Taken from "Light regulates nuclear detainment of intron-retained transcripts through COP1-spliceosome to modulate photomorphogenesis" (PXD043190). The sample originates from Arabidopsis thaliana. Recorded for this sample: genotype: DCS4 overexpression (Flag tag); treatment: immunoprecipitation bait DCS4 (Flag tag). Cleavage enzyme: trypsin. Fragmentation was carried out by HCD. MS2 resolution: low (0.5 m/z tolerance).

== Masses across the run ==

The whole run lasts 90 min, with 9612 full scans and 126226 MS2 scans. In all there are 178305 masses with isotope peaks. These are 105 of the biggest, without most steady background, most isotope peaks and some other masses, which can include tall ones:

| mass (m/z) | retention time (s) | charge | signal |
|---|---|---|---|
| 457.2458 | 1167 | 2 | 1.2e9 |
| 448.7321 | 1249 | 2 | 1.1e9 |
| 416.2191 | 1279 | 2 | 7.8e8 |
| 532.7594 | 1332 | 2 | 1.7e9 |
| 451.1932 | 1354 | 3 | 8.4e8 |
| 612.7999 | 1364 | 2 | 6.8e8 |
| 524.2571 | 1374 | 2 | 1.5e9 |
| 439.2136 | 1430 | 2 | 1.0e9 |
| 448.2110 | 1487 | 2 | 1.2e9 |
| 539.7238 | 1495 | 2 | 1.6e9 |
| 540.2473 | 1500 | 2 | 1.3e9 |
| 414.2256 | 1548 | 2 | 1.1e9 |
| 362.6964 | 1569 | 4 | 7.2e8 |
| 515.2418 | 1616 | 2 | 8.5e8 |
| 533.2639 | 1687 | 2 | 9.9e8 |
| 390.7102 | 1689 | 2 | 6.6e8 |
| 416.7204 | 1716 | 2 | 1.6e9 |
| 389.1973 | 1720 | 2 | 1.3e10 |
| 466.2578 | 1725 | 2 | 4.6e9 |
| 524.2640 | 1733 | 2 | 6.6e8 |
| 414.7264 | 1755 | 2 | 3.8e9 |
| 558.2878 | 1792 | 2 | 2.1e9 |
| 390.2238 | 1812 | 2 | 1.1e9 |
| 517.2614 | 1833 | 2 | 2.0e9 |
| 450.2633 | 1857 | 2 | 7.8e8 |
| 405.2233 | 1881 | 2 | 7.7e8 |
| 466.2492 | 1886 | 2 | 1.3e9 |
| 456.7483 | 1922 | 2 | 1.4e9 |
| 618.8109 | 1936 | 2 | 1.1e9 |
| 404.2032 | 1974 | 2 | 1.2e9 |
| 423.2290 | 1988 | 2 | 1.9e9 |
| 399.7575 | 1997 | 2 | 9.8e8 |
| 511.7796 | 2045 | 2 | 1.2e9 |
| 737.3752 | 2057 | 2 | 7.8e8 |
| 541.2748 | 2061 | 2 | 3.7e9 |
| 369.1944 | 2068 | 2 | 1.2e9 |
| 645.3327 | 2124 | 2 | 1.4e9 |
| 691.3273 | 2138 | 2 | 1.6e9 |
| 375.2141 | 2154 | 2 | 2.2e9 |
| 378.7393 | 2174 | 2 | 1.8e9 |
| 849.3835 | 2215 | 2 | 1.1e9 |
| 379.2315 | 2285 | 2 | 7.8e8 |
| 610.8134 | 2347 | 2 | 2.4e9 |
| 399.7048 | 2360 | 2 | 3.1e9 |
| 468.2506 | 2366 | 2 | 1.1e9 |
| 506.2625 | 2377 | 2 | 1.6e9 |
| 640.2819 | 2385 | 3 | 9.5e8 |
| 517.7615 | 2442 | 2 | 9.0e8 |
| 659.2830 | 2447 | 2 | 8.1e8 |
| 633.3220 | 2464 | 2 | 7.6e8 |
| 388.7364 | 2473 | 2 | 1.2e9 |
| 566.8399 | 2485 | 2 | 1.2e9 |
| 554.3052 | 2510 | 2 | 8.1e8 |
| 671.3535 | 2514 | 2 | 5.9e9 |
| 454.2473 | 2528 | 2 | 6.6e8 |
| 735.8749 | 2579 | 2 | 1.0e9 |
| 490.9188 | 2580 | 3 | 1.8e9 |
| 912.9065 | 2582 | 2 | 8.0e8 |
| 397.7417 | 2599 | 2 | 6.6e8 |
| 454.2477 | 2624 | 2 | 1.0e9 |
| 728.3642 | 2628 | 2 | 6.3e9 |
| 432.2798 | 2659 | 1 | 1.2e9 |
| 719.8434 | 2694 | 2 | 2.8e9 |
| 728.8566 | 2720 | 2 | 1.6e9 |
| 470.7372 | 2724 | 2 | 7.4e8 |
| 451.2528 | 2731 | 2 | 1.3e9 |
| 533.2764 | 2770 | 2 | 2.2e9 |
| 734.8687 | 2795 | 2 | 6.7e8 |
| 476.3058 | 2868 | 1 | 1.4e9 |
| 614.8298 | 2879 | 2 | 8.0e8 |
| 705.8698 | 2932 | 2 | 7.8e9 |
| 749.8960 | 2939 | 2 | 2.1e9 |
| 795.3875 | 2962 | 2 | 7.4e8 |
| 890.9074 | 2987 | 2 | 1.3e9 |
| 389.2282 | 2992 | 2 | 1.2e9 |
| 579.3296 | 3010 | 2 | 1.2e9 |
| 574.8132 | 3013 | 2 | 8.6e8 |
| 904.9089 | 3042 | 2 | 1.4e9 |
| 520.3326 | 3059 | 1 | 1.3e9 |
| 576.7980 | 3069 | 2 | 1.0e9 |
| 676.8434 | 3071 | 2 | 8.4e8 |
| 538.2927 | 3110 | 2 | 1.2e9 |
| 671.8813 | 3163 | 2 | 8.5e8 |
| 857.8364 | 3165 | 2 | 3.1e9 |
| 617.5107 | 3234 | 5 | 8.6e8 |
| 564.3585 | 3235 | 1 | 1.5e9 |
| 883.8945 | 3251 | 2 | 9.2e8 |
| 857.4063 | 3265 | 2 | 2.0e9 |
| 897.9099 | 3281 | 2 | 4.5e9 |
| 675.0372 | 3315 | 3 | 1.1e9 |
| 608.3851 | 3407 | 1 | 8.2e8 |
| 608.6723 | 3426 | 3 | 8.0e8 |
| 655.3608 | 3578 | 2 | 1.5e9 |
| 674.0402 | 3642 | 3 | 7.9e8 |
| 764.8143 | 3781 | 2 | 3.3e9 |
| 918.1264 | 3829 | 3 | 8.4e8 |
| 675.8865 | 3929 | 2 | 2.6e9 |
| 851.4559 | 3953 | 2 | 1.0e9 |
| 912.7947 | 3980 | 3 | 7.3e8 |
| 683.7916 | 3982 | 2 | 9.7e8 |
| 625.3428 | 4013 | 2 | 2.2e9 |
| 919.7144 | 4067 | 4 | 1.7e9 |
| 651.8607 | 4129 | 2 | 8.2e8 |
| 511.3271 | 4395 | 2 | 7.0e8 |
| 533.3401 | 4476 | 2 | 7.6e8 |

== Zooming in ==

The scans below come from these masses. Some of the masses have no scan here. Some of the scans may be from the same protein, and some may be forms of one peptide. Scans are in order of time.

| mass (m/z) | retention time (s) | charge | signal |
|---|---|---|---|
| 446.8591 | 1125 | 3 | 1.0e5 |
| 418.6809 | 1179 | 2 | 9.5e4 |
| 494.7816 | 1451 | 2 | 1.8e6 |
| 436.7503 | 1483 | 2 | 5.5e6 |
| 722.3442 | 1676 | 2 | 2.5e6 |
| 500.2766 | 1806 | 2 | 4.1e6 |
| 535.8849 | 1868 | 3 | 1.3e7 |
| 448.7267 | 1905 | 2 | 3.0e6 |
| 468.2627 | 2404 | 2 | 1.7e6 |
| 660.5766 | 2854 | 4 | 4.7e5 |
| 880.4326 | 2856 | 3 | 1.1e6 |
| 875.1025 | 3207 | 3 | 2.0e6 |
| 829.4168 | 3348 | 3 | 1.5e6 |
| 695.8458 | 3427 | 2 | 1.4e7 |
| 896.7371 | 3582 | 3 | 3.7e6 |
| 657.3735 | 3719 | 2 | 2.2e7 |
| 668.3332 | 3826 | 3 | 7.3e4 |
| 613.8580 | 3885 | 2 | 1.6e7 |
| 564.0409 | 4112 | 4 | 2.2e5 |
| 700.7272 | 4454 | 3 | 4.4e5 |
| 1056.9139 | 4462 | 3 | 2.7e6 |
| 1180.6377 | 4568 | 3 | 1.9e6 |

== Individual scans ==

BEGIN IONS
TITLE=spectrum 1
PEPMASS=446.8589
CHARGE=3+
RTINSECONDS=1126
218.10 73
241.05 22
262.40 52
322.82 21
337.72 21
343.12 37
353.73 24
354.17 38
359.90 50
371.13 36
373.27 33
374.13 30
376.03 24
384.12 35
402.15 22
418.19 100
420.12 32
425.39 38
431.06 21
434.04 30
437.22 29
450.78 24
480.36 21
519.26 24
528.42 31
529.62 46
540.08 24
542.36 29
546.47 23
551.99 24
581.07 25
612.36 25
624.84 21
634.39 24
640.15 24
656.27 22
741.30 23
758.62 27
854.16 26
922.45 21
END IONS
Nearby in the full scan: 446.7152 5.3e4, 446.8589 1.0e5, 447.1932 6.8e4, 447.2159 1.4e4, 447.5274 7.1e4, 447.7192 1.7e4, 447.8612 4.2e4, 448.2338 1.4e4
Marked peaks: no assignments
Top hit: no peptide assigned

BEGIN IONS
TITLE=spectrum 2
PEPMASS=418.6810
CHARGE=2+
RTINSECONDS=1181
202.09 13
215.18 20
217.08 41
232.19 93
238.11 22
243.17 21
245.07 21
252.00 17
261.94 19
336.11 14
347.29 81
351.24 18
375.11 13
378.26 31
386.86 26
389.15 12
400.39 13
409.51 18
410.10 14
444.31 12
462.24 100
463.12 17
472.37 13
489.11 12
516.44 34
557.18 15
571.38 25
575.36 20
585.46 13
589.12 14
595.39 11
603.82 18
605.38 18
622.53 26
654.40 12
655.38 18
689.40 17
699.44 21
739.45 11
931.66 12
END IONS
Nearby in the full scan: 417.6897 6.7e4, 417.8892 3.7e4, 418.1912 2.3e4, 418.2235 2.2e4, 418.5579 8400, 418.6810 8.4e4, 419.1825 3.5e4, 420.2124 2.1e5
Marked peaks:
  232.19 y2
  462.24 y4
  575.36 y5
  689.40 y6
  375.11 b3
  605.38 b5
  215.18 y2-17
  245.07 b2-17
  347.29 a3 or y3
  463.12 y4+i
Top hit: M(+15.99)NIDDGR
Est. probability: 0.99
From: UDP-glucuronic acid decarboxylase 3 (UXS3, Q9FIE8) (or a close relative)

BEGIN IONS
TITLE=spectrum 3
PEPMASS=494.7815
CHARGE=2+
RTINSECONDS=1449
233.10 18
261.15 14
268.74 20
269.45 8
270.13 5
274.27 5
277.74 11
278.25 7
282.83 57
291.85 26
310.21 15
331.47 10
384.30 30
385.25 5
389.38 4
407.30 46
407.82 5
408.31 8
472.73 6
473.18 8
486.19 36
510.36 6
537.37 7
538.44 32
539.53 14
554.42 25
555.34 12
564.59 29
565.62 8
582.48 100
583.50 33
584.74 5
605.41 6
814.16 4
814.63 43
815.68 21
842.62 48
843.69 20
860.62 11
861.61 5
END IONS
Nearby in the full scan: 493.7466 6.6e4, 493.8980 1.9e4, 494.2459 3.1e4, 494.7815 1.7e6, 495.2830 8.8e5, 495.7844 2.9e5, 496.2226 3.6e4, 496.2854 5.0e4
Marked peaks:
  310.21 y2
  407.30 y3
  605.41 y5
  270.13 b2
  384.30 b3
  582.48 b5
  291.85 b5(2+)
  842.62 b7
  389.38 y3-18
  407.82 y7-18(2+)
  554.42 a5
  486.19 p-18(2+)
  385.25 b3+i
  583.50 b5+i
  843.69 b7+i
Top hit: RLNPTPYK
Est. probability: 0.95
From: Nicotinate phosphoribosyltransferase 1 (NAPRT1, Q8RWM2) (or a close relative)

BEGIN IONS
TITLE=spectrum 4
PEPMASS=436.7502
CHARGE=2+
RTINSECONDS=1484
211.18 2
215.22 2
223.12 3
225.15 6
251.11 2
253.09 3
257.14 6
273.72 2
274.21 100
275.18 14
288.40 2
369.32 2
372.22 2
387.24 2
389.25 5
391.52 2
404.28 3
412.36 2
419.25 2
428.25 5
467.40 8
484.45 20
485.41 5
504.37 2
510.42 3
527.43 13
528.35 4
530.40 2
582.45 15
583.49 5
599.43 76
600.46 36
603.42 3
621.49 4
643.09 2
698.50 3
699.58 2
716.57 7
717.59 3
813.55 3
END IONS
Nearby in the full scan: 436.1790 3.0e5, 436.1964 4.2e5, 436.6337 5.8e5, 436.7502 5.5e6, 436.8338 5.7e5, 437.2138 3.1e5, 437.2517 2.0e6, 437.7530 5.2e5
Marked peaks:
  274.21 y2
  389.25 y3
  504.37 y4
  603.42 y5
  716.57 y6
  369.32 b3
  484.45 b4
  599.43 b5
  467.40 b4-17
  582.45 b5-17
  485.41 b4+i
  583.49 b5-17+i
  600.46 b5+i
  717.59 y6+i
Top hit: RLVDDVR
Est. probability: 0.99
From: 6-phosphogluconate dehydrogenase, decarboxylating 1, chloroplastic (PGD1, Q9SH69)

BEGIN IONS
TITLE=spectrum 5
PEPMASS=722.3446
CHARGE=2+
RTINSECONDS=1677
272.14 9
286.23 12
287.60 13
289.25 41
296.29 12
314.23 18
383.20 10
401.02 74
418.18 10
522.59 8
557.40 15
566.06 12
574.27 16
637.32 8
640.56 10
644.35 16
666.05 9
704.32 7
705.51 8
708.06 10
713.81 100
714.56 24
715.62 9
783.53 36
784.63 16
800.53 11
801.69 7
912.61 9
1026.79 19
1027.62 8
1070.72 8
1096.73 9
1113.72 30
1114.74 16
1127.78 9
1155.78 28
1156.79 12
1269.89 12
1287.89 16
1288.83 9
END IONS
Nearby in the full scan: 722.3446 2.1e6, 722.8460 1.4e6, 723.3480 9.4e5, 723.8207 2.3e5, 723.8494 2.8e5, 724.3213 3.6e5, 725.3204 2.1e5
Marked peaks:
  289.25 y2
  418.18 y3
  574.27 y4
  800.53 y6
  401.02 y6(2+)
  522.59 y8(2+)
  566.06 y9(2+)
  666.05 y11(2+)
  314.23 b3
  644.35 b6
  1155.78 b10
  1269.89 b11
  272.14 y2-17
  557.40 y4-17
  783.53 y6-17
  296.29 b3-18
  383.20 b4-18
  286.23 a3
  713.81 p-18(2+)
  784.63 y6-17+i
  1156.79 b10+i
Top hit: (+42.01)-ASISNEPERENR
Est. probability: 0.99
From: Ran-binding protein 1 homolog b (RANBP1B, Q8RWG8)

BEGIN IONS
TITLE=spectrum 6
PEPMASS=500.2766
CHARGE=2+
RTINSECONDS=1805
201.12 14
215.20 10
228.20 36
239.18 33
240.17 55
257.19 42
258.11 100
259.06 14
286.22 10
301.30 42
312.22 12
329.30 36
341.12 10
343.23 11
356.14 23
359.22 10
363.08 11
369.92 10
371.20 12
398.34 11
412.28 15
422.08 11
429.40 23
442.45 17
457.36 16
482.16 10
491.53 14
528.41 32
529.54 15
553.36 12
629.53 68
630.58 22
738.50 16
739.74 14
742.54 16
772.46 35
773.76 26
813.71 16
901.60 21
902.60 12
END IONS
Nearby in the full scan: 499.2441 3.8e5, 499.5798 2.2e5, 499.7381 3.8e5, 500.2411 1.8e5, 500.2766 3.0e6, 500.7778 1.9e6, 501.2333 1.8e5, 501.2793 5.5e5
Marked peaks:
  301.30 y3
  429.40 y4
  528.41 y5
  629.53 y6
  742.54 y7
  813.71 y8
  258.11 b3
  371.20 b4
  412.28 y4-17
  240.17 b3-18
  553.36 b6-18
  343.23 a4
  491.53 p-18(2+)
  529.54 y5+i
  630.58 y6+i
Top hit: GEALTVQKPG
Est. probability: 0.99
From: UDP-glucuronic acid decarboxylase 3 (UXS3, Q9FIE8) (or a close relative)

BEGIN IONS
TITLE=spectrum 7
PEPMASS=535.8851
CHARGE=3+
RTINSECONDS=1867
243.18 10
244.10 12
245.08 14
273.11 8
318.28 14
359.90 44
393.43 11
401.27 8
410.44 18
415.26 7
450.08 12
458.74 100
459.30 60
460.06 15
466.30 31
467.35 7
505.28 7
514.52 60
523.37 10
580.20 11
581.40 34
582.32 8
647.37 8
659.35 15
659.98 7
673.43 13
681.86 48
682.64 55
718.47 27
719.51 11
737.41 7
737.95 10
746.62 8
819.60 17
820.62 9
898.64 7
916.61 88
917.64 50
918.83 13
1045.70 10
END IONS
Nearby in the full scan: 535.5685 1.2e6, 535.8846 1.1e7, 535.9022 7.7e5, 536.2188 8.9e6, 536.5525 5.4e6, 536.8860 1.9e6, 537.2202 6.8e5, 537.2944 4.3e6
Marked peaks: no assignments
Top hit: unknown

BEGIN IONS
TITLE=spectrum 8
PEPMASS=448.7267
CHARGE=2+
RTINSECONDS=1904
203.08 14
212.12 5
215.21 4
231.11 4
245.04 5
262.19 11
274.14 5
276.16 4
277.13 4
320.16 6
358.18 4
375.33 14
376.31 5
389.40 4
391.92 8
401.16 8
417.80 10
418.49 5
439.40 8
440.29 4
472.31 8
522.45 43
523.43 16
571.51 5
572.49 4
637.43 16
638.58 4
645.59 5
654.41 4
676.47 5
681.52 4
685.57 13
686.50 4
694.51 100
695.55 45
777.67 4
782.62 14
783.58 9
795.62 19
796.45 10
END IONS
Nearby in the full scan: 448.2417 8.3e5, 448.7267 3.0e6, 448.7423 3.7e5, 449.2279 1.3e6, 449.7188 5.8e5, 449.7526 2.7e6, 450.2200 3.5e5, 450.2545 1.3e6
Marked peaks:
  262.19 y2
  522.45 y4
  637.43 y5
  694.51 y6
  795.62 y7
  203.08 b2
  676.47 y6-18
  375.33 y3 or b4
  523.43 y4+i
  638.58 y5+i
  695.55 y6+i
  796.45 y7+i
Top hit: TTGDFISR
Est. probability: 0.99
From: UDP-glycosyltransferase 73B3 (UGT73B3, Q8W491)

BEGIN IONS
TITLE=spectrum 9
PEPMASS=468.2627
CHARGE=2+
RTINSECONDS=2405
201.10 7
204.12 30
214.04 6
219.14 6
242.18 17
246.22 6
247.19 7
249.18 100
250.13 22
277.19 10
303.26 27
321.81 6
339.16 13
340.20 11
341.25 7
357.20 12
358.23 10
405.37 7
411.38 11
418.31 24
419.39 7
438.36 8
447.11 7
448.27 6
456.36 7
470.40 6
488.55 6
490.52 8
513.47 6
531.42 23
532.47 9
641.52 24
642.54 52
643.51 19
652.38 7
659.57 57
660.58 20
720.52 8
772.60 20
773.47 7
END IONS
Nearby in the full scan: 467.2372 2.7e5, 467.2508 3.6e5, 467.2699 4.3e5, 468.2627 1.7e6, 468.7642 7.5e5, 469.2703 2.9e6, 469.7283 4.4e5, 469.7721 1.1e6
Marked peaks:
  204.12 y2
  303.26 y3
  418.31 y4
  531.42 y5
  659.57 y6
  772.60 y7
  277.19 b2
  405.37 b3
  513.47 y5-18
  641.52 y6-18
  249.18 a2
  419.39 y4+i
  532.47 y5+i
  660.58 y6+i
  773.47 y7+i
Top hit: YIQIDVGK
Est. probability: 0.95
From: At1g30300 (At1g30300, Q6NNG9)

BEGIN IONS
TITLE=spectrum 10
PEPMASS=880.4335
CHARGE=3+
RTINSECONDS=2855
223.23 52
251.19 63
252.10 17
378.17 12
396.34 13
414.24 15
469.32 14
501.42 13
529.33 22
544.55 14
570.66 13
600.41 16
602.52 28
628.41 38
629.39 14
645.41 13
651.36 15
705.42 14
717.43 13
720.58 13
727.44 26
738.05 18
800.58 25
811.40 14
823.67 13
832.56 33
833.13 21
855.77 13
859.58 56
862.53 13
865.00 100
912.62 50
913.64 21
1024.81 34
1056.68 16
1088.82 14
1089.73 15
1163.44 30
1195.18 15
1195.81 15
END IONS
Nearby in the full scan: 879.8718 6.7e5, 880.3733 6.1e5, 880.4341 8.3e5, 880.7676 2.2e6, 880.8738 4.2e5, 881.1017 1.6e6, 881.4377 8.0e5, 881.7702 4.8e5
Marked peaks:
  501.42 y5
  602.52 y6
  717.43 y7
  738.05 y14(2+)
  1195.18 y23(2+)
  251.19 b2
  414.24 b3
  529.33 b4
  628.41 b5
  727.44 b6
  912.62 b8
  396.34 b3-18
  1089.73 b21-18(2+)
  223.23 a2
  600.41 a5 or y18(3+)
  629.39 b5+i
  913.64 b8+i
Top hit: HLYDVVNAPGVTADVSHM(+15.99)DTGAVVR
Est. probability: 0.99
From: Malate dehydrogenase 2, peroxisomal (PMDH2, Q9ZP05)

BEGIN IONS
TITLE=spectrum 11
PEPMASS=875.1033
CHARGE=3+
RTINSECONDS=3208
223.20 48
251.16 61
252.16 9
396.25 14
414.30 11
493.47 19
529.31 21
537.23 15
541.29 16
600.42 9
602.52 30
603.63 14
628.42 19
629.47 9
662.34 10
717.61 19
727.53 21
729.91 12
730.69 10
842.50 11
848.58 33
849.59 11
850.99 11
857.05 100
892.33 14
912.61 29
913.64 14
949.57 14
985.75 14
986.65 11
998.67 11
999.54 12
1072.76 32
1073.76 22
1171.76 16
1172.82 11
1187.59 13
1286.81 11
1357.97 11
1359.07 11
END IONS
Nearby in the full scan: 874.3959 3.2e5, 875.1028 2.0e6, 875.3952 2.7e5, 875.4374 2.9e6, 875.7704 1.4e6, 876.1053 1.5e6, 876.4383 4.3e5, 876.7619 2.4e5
Relative to scan 10, this peptide measures about 15.99 Da lighter. Recurring here: that scan's b3, b4, b5, b6, b8, y6 and y7. Shifted by that mass, divided by the ion's charge: that scan's y14(2+) to 729.91.
Marked peaks:
  602.52 y6
  717.61 y7
  848.58 y8
  985.75 y9
  493.47 y9(2+)
  1072.76 y10
  1171.76 y11
  1286.81 y12
  729.91 y14(2+)
  892.33 y18(2+)
  998.67 y20(2+)
  414.30 b3
  529.31 b4
  628.42 b5
  727.53 b6
  912.61 b8
  396.25 b3-18
  223.20 a2
  600.42 a5
  251.16 b2 or y5(2+)
  603.63 y6+i
  629.47 b5+i
  849.59 y8+i
  913.64 b8+i
  986.65 y9+i
  1073.76 y10+i
  1172.82 y11+i
Top hit: HLYDVVNAPGVTADVSHMDTGAVVR
Est. probability: 0.99
From: Malate dehydrogenase 2, peroxisomal (PMDH2, Q9ZP05)

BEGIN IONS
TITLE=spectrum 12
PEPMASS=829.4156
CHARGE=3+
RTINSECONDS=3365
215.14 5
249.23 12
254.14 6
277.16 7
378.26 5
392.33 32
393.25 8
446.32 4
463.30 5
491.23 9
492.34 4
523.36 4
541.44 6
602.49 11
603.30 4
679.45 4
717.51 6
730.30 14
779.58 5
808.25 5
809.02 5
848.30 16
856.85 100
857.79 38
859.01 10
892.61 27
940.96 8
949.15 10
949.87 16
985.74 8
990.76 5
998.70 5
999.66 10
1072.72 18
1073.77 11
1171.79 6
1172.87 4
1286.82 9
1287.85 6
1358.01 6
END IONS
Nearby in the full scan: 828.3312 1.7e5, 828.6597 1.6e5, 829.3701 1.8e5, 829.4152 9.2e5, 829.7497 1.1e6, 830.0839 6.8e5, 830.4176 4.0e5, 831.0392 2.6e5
Against scan 11, the neutral mass is about 137.06 Da lighter. The peaks in common include scan 11's y6, y7, y9, y10, y11, y12, y14(2+) and y20(2+). Moved by the same mass: scan 11's b3 to 277.16 (b2 here), b4 to 392.33 (b3 here), b5 to 491.23 (b4 here).
Marked peaks:
  602.49 y6
  717.51 y7
  985.74 y9
  1072.72 y10
  1171.79 y11
  1286.82 y12
  1358.01 y13
  679.45 y13(2+)
  730.30 y14(2+)
  779.58 y15(2+)
  808.25 y16(2+)
  856.85 y17(2+)
  949.15 y19(2+)
  998.70 y20(2+)
  277.16 b2
  392.33 b3
  491.23 b4
  249.23 a2
  463.30 a4
  848.30 y8 or y17-17(2+)
  393.25 b3+i
  603.30 y6+i
  1073.77 y10+i
  1172.87 y11+i
  1287.85 y12+i
Top hit: LYDVVNAPGVTADVSHMDTGAVVR
Est. probability: 0.99
From: Malate dehydrogenase 2, peroxisomal (PMDH2, Q9ZP05)

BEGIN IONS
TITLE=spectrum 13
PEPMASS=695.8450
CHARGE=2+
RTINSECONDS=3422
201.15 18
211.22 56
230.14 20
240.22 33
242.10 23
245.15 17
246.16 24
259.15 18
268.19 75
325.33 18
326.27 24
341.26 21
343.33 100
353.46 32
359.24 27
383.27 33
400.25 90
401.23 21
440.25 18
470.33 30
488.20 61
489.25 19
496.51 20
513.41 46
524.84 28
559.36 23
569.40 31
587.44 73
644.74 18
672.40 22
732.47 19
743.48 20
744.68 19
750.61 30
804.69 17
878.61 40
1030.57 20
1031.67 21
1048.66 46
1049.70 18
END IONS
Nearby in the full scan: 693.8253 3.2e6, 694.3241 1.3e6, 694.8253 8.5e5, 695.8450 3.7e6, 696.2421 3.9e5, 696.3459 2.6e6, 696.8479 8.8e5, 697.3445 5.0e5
Marked peaks:
  246.16 y2
  343.33 y3
  400.25 y4
  513.41 y5
  804.69 y7
  230.14 b3
  359.24 b4
  488.20 b5
  587.44 b6
  750.61 b7
  878.61 b8
  1048.66 b10
  325.33 y3-18
  326.27 y3-17
  341.26 b4-18
  470.33 b5-18
  569.40 b6-18
  732.47 b7-18
  1030.57 b10-18
  1031.67 b10-17
  559.36 a6
  401.23 y4+i
  489.25 b5+i
  1049.70 b10+i
Top hit: TGAEEVYQLGPLN
Est. probability: 0.99
From: Malate dehydrogenase 2, peroxisomal (PMDH2, Q9ZP05)

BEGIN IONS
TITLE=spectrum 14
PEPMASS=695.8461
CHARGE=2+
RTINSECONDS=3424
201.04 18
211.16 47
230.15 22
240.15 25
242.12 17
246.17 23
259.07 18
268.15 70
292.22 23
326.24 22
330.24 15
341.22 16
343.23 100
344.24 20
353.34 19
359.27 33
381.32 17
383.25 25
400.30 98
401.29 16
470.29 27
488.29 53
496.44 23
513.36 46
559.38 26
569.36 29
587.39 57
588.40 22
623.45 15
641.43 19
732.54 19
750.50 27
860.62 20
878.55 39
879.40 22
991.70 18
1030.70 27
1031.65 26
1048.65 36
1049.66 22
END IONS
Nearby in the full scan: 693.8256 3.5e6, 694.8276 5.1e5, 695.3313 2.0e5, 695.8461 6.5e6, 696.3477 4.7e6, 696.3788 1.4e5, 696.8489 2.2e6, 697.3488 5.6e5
Same precursor as scan 13 and at about the same time. Shared peaks include scan 13's b6, b7, b8, b10, y2, y3, y4 and y5.
Marked peaks:
  246.17 y2
  343.23 y3
  400.30 y4
  513.36 y5
  641.43 y6
  230.15 b3
  359.27 b4
  488.29 b5
  587.39 b6
  750.50 b7
  878.55 b8
  991.70 b9
  1048.65 b10
  326.24 y3-17
  383.25 y4-17
  623.45 y6-18
  341.22 b4-18
  470.29 b5-18
  569.36 b6-18
  559.38 a6
  401.29 y4+i
  588.40 b6+i
  879.40 b8+i
  1049.66 b10+i
Top hit: TGAEEVYQLGPLN
Est. probability: 0.99
From: Malate dehydrogenase 2, peroxisomal (PMDH2, Q9ZP05)

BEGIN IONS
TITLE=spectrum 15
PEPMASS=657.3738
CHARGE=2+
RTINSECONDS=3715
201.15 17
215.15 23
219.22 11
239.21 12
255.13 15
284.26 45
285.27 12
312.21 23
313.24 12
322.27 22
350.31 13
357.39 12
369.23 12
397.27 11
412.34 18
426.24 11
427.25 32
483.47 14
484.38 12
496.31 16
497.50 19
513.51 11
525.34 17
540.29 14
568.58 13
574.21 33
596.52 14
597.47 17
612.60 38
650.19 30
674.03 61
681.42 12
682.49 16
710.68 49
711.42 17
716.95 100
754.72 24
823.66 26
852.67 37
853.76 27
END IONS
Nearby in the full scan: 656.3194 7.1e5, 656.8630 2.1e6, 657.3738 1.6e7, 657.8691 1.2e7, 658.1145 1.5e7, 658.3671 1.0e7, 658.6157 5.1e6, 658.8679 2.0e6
Marked peaks:
  219.22 y2
  284.26 b3
  397.27 b4
  525.34 b6
  596.52 b7
  710.68 b9
  823.66 b10
  201.15 y2-18
  369.23 a4
  497.50 a6
Top hit: VAILGAAGGIGQSLS
Est. probability: 0.99
From: Malate dehydrogenase 2, peroxisomal (PMDH2, Q9ZP05)

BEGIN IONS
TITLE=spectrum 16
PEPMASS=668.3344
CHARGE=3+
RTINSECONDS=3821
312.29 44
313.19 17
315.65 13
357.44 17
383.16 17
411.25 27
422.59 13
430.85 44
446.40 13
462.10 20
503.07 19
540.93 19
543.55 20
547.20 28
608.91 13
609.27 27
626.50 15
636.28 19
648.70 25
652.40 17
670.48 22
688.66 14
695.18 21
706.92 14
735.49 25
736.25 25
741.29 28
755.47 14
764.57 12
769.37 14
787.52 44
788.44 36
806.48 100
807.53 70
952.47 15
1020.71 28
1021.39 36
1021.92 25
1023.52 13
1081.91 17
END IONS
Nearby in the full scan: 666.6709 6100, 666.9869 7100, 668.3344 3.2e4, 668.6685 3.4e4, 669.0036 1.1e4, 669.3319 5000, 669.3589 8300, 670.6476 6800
Marked peaks:
  735.49 y6
  806.48 y7
  1020.71 y9
  609.27 y11(2+)
  357.44 b4
  787.52 b8
  706.92 b15(2+)
  670.48 b7-18
  540.93 b11-18(2+)
Top hit: TGPTSMLVPVDVASGETWR
Est. probability: 0.90
From: Photosynthetic NDH subunit of subcomplex B 2, chloroplastic (PNSB2, Q94AQ8)

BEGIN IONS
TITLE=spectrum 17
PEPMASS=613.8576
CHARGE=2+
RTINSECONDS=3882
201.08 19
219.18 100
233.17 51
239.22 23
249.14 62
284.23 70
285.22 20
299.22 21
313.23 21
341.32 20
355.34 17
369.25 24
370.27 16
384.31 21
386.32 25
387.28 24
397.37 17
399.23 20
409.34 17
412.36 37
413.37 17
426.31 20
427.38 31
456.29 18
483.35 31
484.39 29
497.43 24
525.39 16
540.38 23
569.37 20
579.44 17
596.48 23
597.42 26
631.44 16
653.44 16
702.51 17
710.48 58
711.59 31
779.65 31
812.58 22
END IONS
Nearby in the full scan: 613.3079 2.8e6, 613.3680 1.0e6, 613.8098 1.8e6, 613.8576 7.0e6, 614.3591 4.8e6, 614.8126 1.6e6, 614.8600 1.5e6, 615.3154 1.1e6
Relative to scan 15, this peptide measures about 87.03 Da lighter. Recurring here: scan 15's b3, b4, b6, b7 and b9.
Marked peaks:
  219.18 y2
  631.44 y7
  702.51 y8
  284.23 b3
  397.37 b4
  525.39 b6
  596.48 b7
  653.44 b8
  710.48 b9
  201.08 y2-18
  386.32 y4-18
  369.25 a4
  426.31 a5
  497.43 a6
  711.59 b9+i
Top hit: VAILGAAGGIGQSL
Est. probability: 0.99
From: Malate dehydrogenase 2, peroxisomal (PMDH2, Q9ZP05)

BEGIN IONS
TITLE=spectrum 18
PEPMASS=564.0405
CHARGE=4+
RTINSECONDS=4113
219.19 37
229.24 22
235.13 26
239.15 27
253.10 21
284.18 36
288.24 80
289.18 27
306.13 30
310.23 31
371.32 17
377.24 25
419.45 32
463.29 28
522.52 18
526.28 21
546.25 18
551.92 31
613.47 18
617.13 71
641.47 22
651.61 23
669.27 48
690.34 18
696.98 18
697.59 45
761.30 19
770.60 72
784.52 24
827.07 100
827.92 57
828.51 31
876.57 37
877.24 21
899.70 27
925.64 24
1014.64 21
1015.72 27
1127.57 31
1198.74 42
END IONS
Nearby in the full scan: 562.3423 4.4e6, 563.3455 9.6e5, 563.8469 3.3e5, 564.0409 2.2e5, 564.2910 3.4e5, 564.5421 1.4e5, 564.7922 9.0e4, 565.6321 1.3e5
Marked peaks:
  253.10 y2
  522.52 y4
  669.27 y5
  784.52 y6
  899.70 y7
  1014.64 y8
  1127.57 y9
  1198.74 y10
  696.98 y12(2+)
  770.60 y13(2+)
  827.07 y14(2+)
  551.92 y14(3+)
  876.57 y15(2+)
  617.13 y16(3+)
  306.13 b3
  235.13 y2-18
  288.24 b3-18
  377.24 a4
Top hit: ASFVPVLFGHALDDDFIRPH
Est. probability: 0.99
From: Serine aminopeptidase S33 domain-containing protein (Q9LUH4)

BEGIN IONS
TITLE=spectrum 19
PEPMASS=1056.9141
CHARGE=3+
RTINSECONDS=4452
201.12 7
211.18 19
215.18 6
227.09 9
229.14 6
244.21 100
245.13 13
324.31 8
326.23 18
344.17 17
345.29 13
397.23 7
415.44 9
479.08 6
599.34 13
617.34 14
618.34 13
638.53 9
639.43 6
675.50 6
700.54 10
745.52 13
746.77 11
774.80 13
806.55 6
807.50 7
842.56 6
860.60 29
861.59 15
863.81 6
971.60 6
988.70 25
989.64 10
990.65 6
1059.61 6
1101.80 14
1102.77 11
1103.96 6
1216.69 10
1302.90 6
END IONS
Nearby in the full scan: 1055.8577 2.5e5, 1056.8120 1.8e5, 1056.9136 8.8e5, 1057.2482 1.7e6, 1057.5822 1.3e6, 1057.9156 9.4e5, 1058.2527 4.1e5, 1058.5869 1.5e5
Marked peaks:
  244.21 y2
  345.29 y3
  860.60 y8
  988.70 y9
  1302.90 y12
  229.14 b2
  344.17 b3
  1216.69 b13
  745.52 y7-18
  842.56 y8-18
  211.18 b2-18
  326.23 b3-18
  201.12 a2
  861.59 y8+i
Top hit: EVDVPVVGGHAGVTILPLLSQVKPPSSFTPQ
Est. probability: 0.90
From: Malate dehydrogenase 2, peroxisomal (PMDH2, Q9ZP05)

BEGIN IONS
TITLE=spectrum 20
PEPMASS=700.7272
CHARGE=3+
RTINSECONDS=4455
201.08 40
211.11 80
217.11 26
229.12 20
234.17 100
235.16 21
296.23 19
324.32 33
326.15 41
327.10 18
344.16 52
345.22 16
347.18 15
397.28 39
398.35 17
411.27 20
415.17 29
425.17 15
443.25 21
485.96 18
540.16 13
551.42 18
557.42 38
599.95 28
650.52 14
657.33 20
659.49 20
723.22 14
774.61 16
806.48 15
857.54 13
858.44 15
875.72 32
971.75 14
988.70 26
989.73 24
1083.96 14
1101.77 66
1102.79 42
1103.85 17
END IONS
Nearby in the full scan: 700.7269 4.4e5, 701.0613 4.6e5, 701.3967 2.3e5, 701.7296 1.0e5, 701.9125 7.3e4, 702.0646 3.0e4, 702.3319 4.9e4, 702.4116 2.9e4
Relative to scan 19, the neutral mass is about 1068.56 Da lighter. The peaks in common include that scan's b2 and b3. Moved by the same mass: that scan's y12 to 234.17 (y2 here).
Marked peaks:
  234.17 y2
  347.18 y3
  557.42 y5
  229.12 b2
  344.16 b3
  443.25 b4
  540.16 b5
  659.49 b14(2+)
  217.11 y2-17
  211.11 b2-18
  326.15 b3-18
  425.17 b4-18
  599.95 b13-18(2+)
  650.52 b14-18(2+)
  201.08 a2
Top hit: EVDVPVVGGHAGVTILPLLSQ
Est. probability: 0.75
From: Malate dehydrogenase 2, peroxisomal (PMDH2, Q9ZP05), if the peptide is right

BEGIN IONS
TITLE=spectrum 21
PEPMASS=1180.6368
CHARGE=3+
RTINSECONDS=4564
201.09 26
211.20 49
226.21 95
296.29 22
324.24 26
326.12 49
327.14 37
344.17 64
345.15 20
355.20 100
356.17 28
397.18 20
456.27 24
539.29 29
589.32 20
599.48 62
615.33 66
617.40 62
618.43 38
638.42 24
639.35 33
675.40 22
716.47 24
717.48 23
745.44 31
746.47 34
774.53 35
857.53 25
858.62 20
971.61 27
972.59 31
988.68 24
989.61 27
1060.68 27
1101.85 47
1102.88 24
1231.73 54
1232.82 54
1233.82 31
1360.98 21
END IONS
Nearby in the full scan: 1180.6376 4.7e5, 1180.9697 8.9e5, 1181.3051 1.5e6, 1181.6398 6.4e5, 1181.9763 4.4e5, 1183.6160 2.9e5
Compared with scan 19, this peptide measures about 371.17 Da heavier. Shared peaks include scan 19's b3. Moved by the same mass: scan 19's y2 to 615.33 (y5 here), y3 to 716.47 (y6 here), y8 to 1231.73 (y11 here).
Marked peaks:
  615.33 y5
  716.47 y6
  1231.73 y11
  344.17 b3
  639.35 b6
  989.61 b10
  1060.68 b11
  211.20 b2-18
  971.61 b10-18
  201.09 a2
Top hit: EVDVPVVGGHAGVTILPLLSQVKPPSSFTPQEIE
Est. probability: 0.60
From: Malate dehydrogenase 2, peroxisomal (PMDH2, Q9ZP05), if the peptide is right

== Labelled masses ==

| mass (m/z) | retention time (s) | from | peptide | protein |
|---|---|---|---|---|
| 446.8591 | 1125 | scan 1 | unassigned | - |
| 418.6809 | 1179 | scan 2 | M(+15.99)NIDDGR | UXS3 (or a close relative) |
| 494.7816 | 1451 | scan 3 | RLNPTPYK | NAPRT1 (or a close relative) |
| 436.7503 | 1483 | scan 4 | RLVDDVR | PGD1 |
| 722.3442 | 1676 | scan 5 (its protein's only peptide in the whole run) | (+42.01)-ASISNEPERENR | RANBP1B (rests on one peptide) |
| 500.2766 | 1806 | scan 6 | GEALTVQKPG | UXS3 (or a close relative) |
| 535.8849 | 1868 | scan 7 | unassigned | - |
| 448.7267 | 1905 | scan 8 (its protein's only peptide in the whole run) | TTGDFISR | UGT73B3 (rests on one peptide) |
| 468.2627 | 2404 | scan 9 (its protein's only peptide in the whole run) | YIQIDVGK | At1g30300 (Q6NNG9) (rests on one peptide) |
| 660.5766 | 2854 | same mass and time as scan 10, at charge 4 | HLYDVVNAPGVTADVSHM(+15.99)DTGAVVR | PMDH2 |
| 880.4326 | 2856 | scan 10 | HLYDVVNAPGVTADVSHM(+15.99)DTGAVVR | PMDH2 |
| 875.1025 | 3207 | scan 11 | HLYDVVNAPGVTADVSHMDTGAVVR | PMDH2 |
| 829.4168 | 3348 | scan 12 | LYDVVNAPGVTADVSHMDTGAVVR | PMDH2 |
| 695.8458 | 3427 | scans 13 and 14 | TGAEEVYQLGPLN | PMDH2 |
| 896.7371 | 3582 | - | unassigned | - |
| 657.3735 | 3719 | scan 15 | VAILGAAGGIGQSLS | PMDH2 |
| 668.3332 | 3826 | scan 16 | TGPTSMLVPVDVASGETWR | PNSB2 |
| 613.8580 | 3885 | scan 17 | VAILGAAGGIGQSL | PMDH2 |
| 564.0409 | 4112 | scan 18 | ASFVPVLFGHALDDDFIRPH | Serine aminopeptidase S33 domain-containing protein (Q9LUH4) |
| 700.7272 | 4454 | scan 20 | EVDVPVVGGHAGVTILPLLSQ (uncertain) | PMDH2, if the peptide is right |
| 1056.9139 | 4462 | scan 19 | EVDVPVVGGHAGVTILPLLSQVKPPSSFTPQ | PMDH2 |
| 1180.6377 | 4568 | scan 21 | EVDVPVVGGHAGVTILPLLSQVKPPSSFTPQEIE (uncertain) | PMDH2, if the peptide is right |

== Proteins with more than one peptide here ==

- Scans 2 and 6: 2 peptides of UDP-glucuronic acid decarboxylase 3 (UXS3, Q9FIE8). These scans cover residues 208-214 and 226-235 of its 342 residues. Each could also come from a close relative.
- Scans 10, 11, 12, 13, 14, 15, 17 and 19: 6 peptides of Malate dehydrogenase 2, peroxisomal (PMDH2, Q9ZP05). These scans cover residues 45-59, 72-96, 209-239 and 315-327 of its 354 residues. Scans 20 and 21 may belong here too.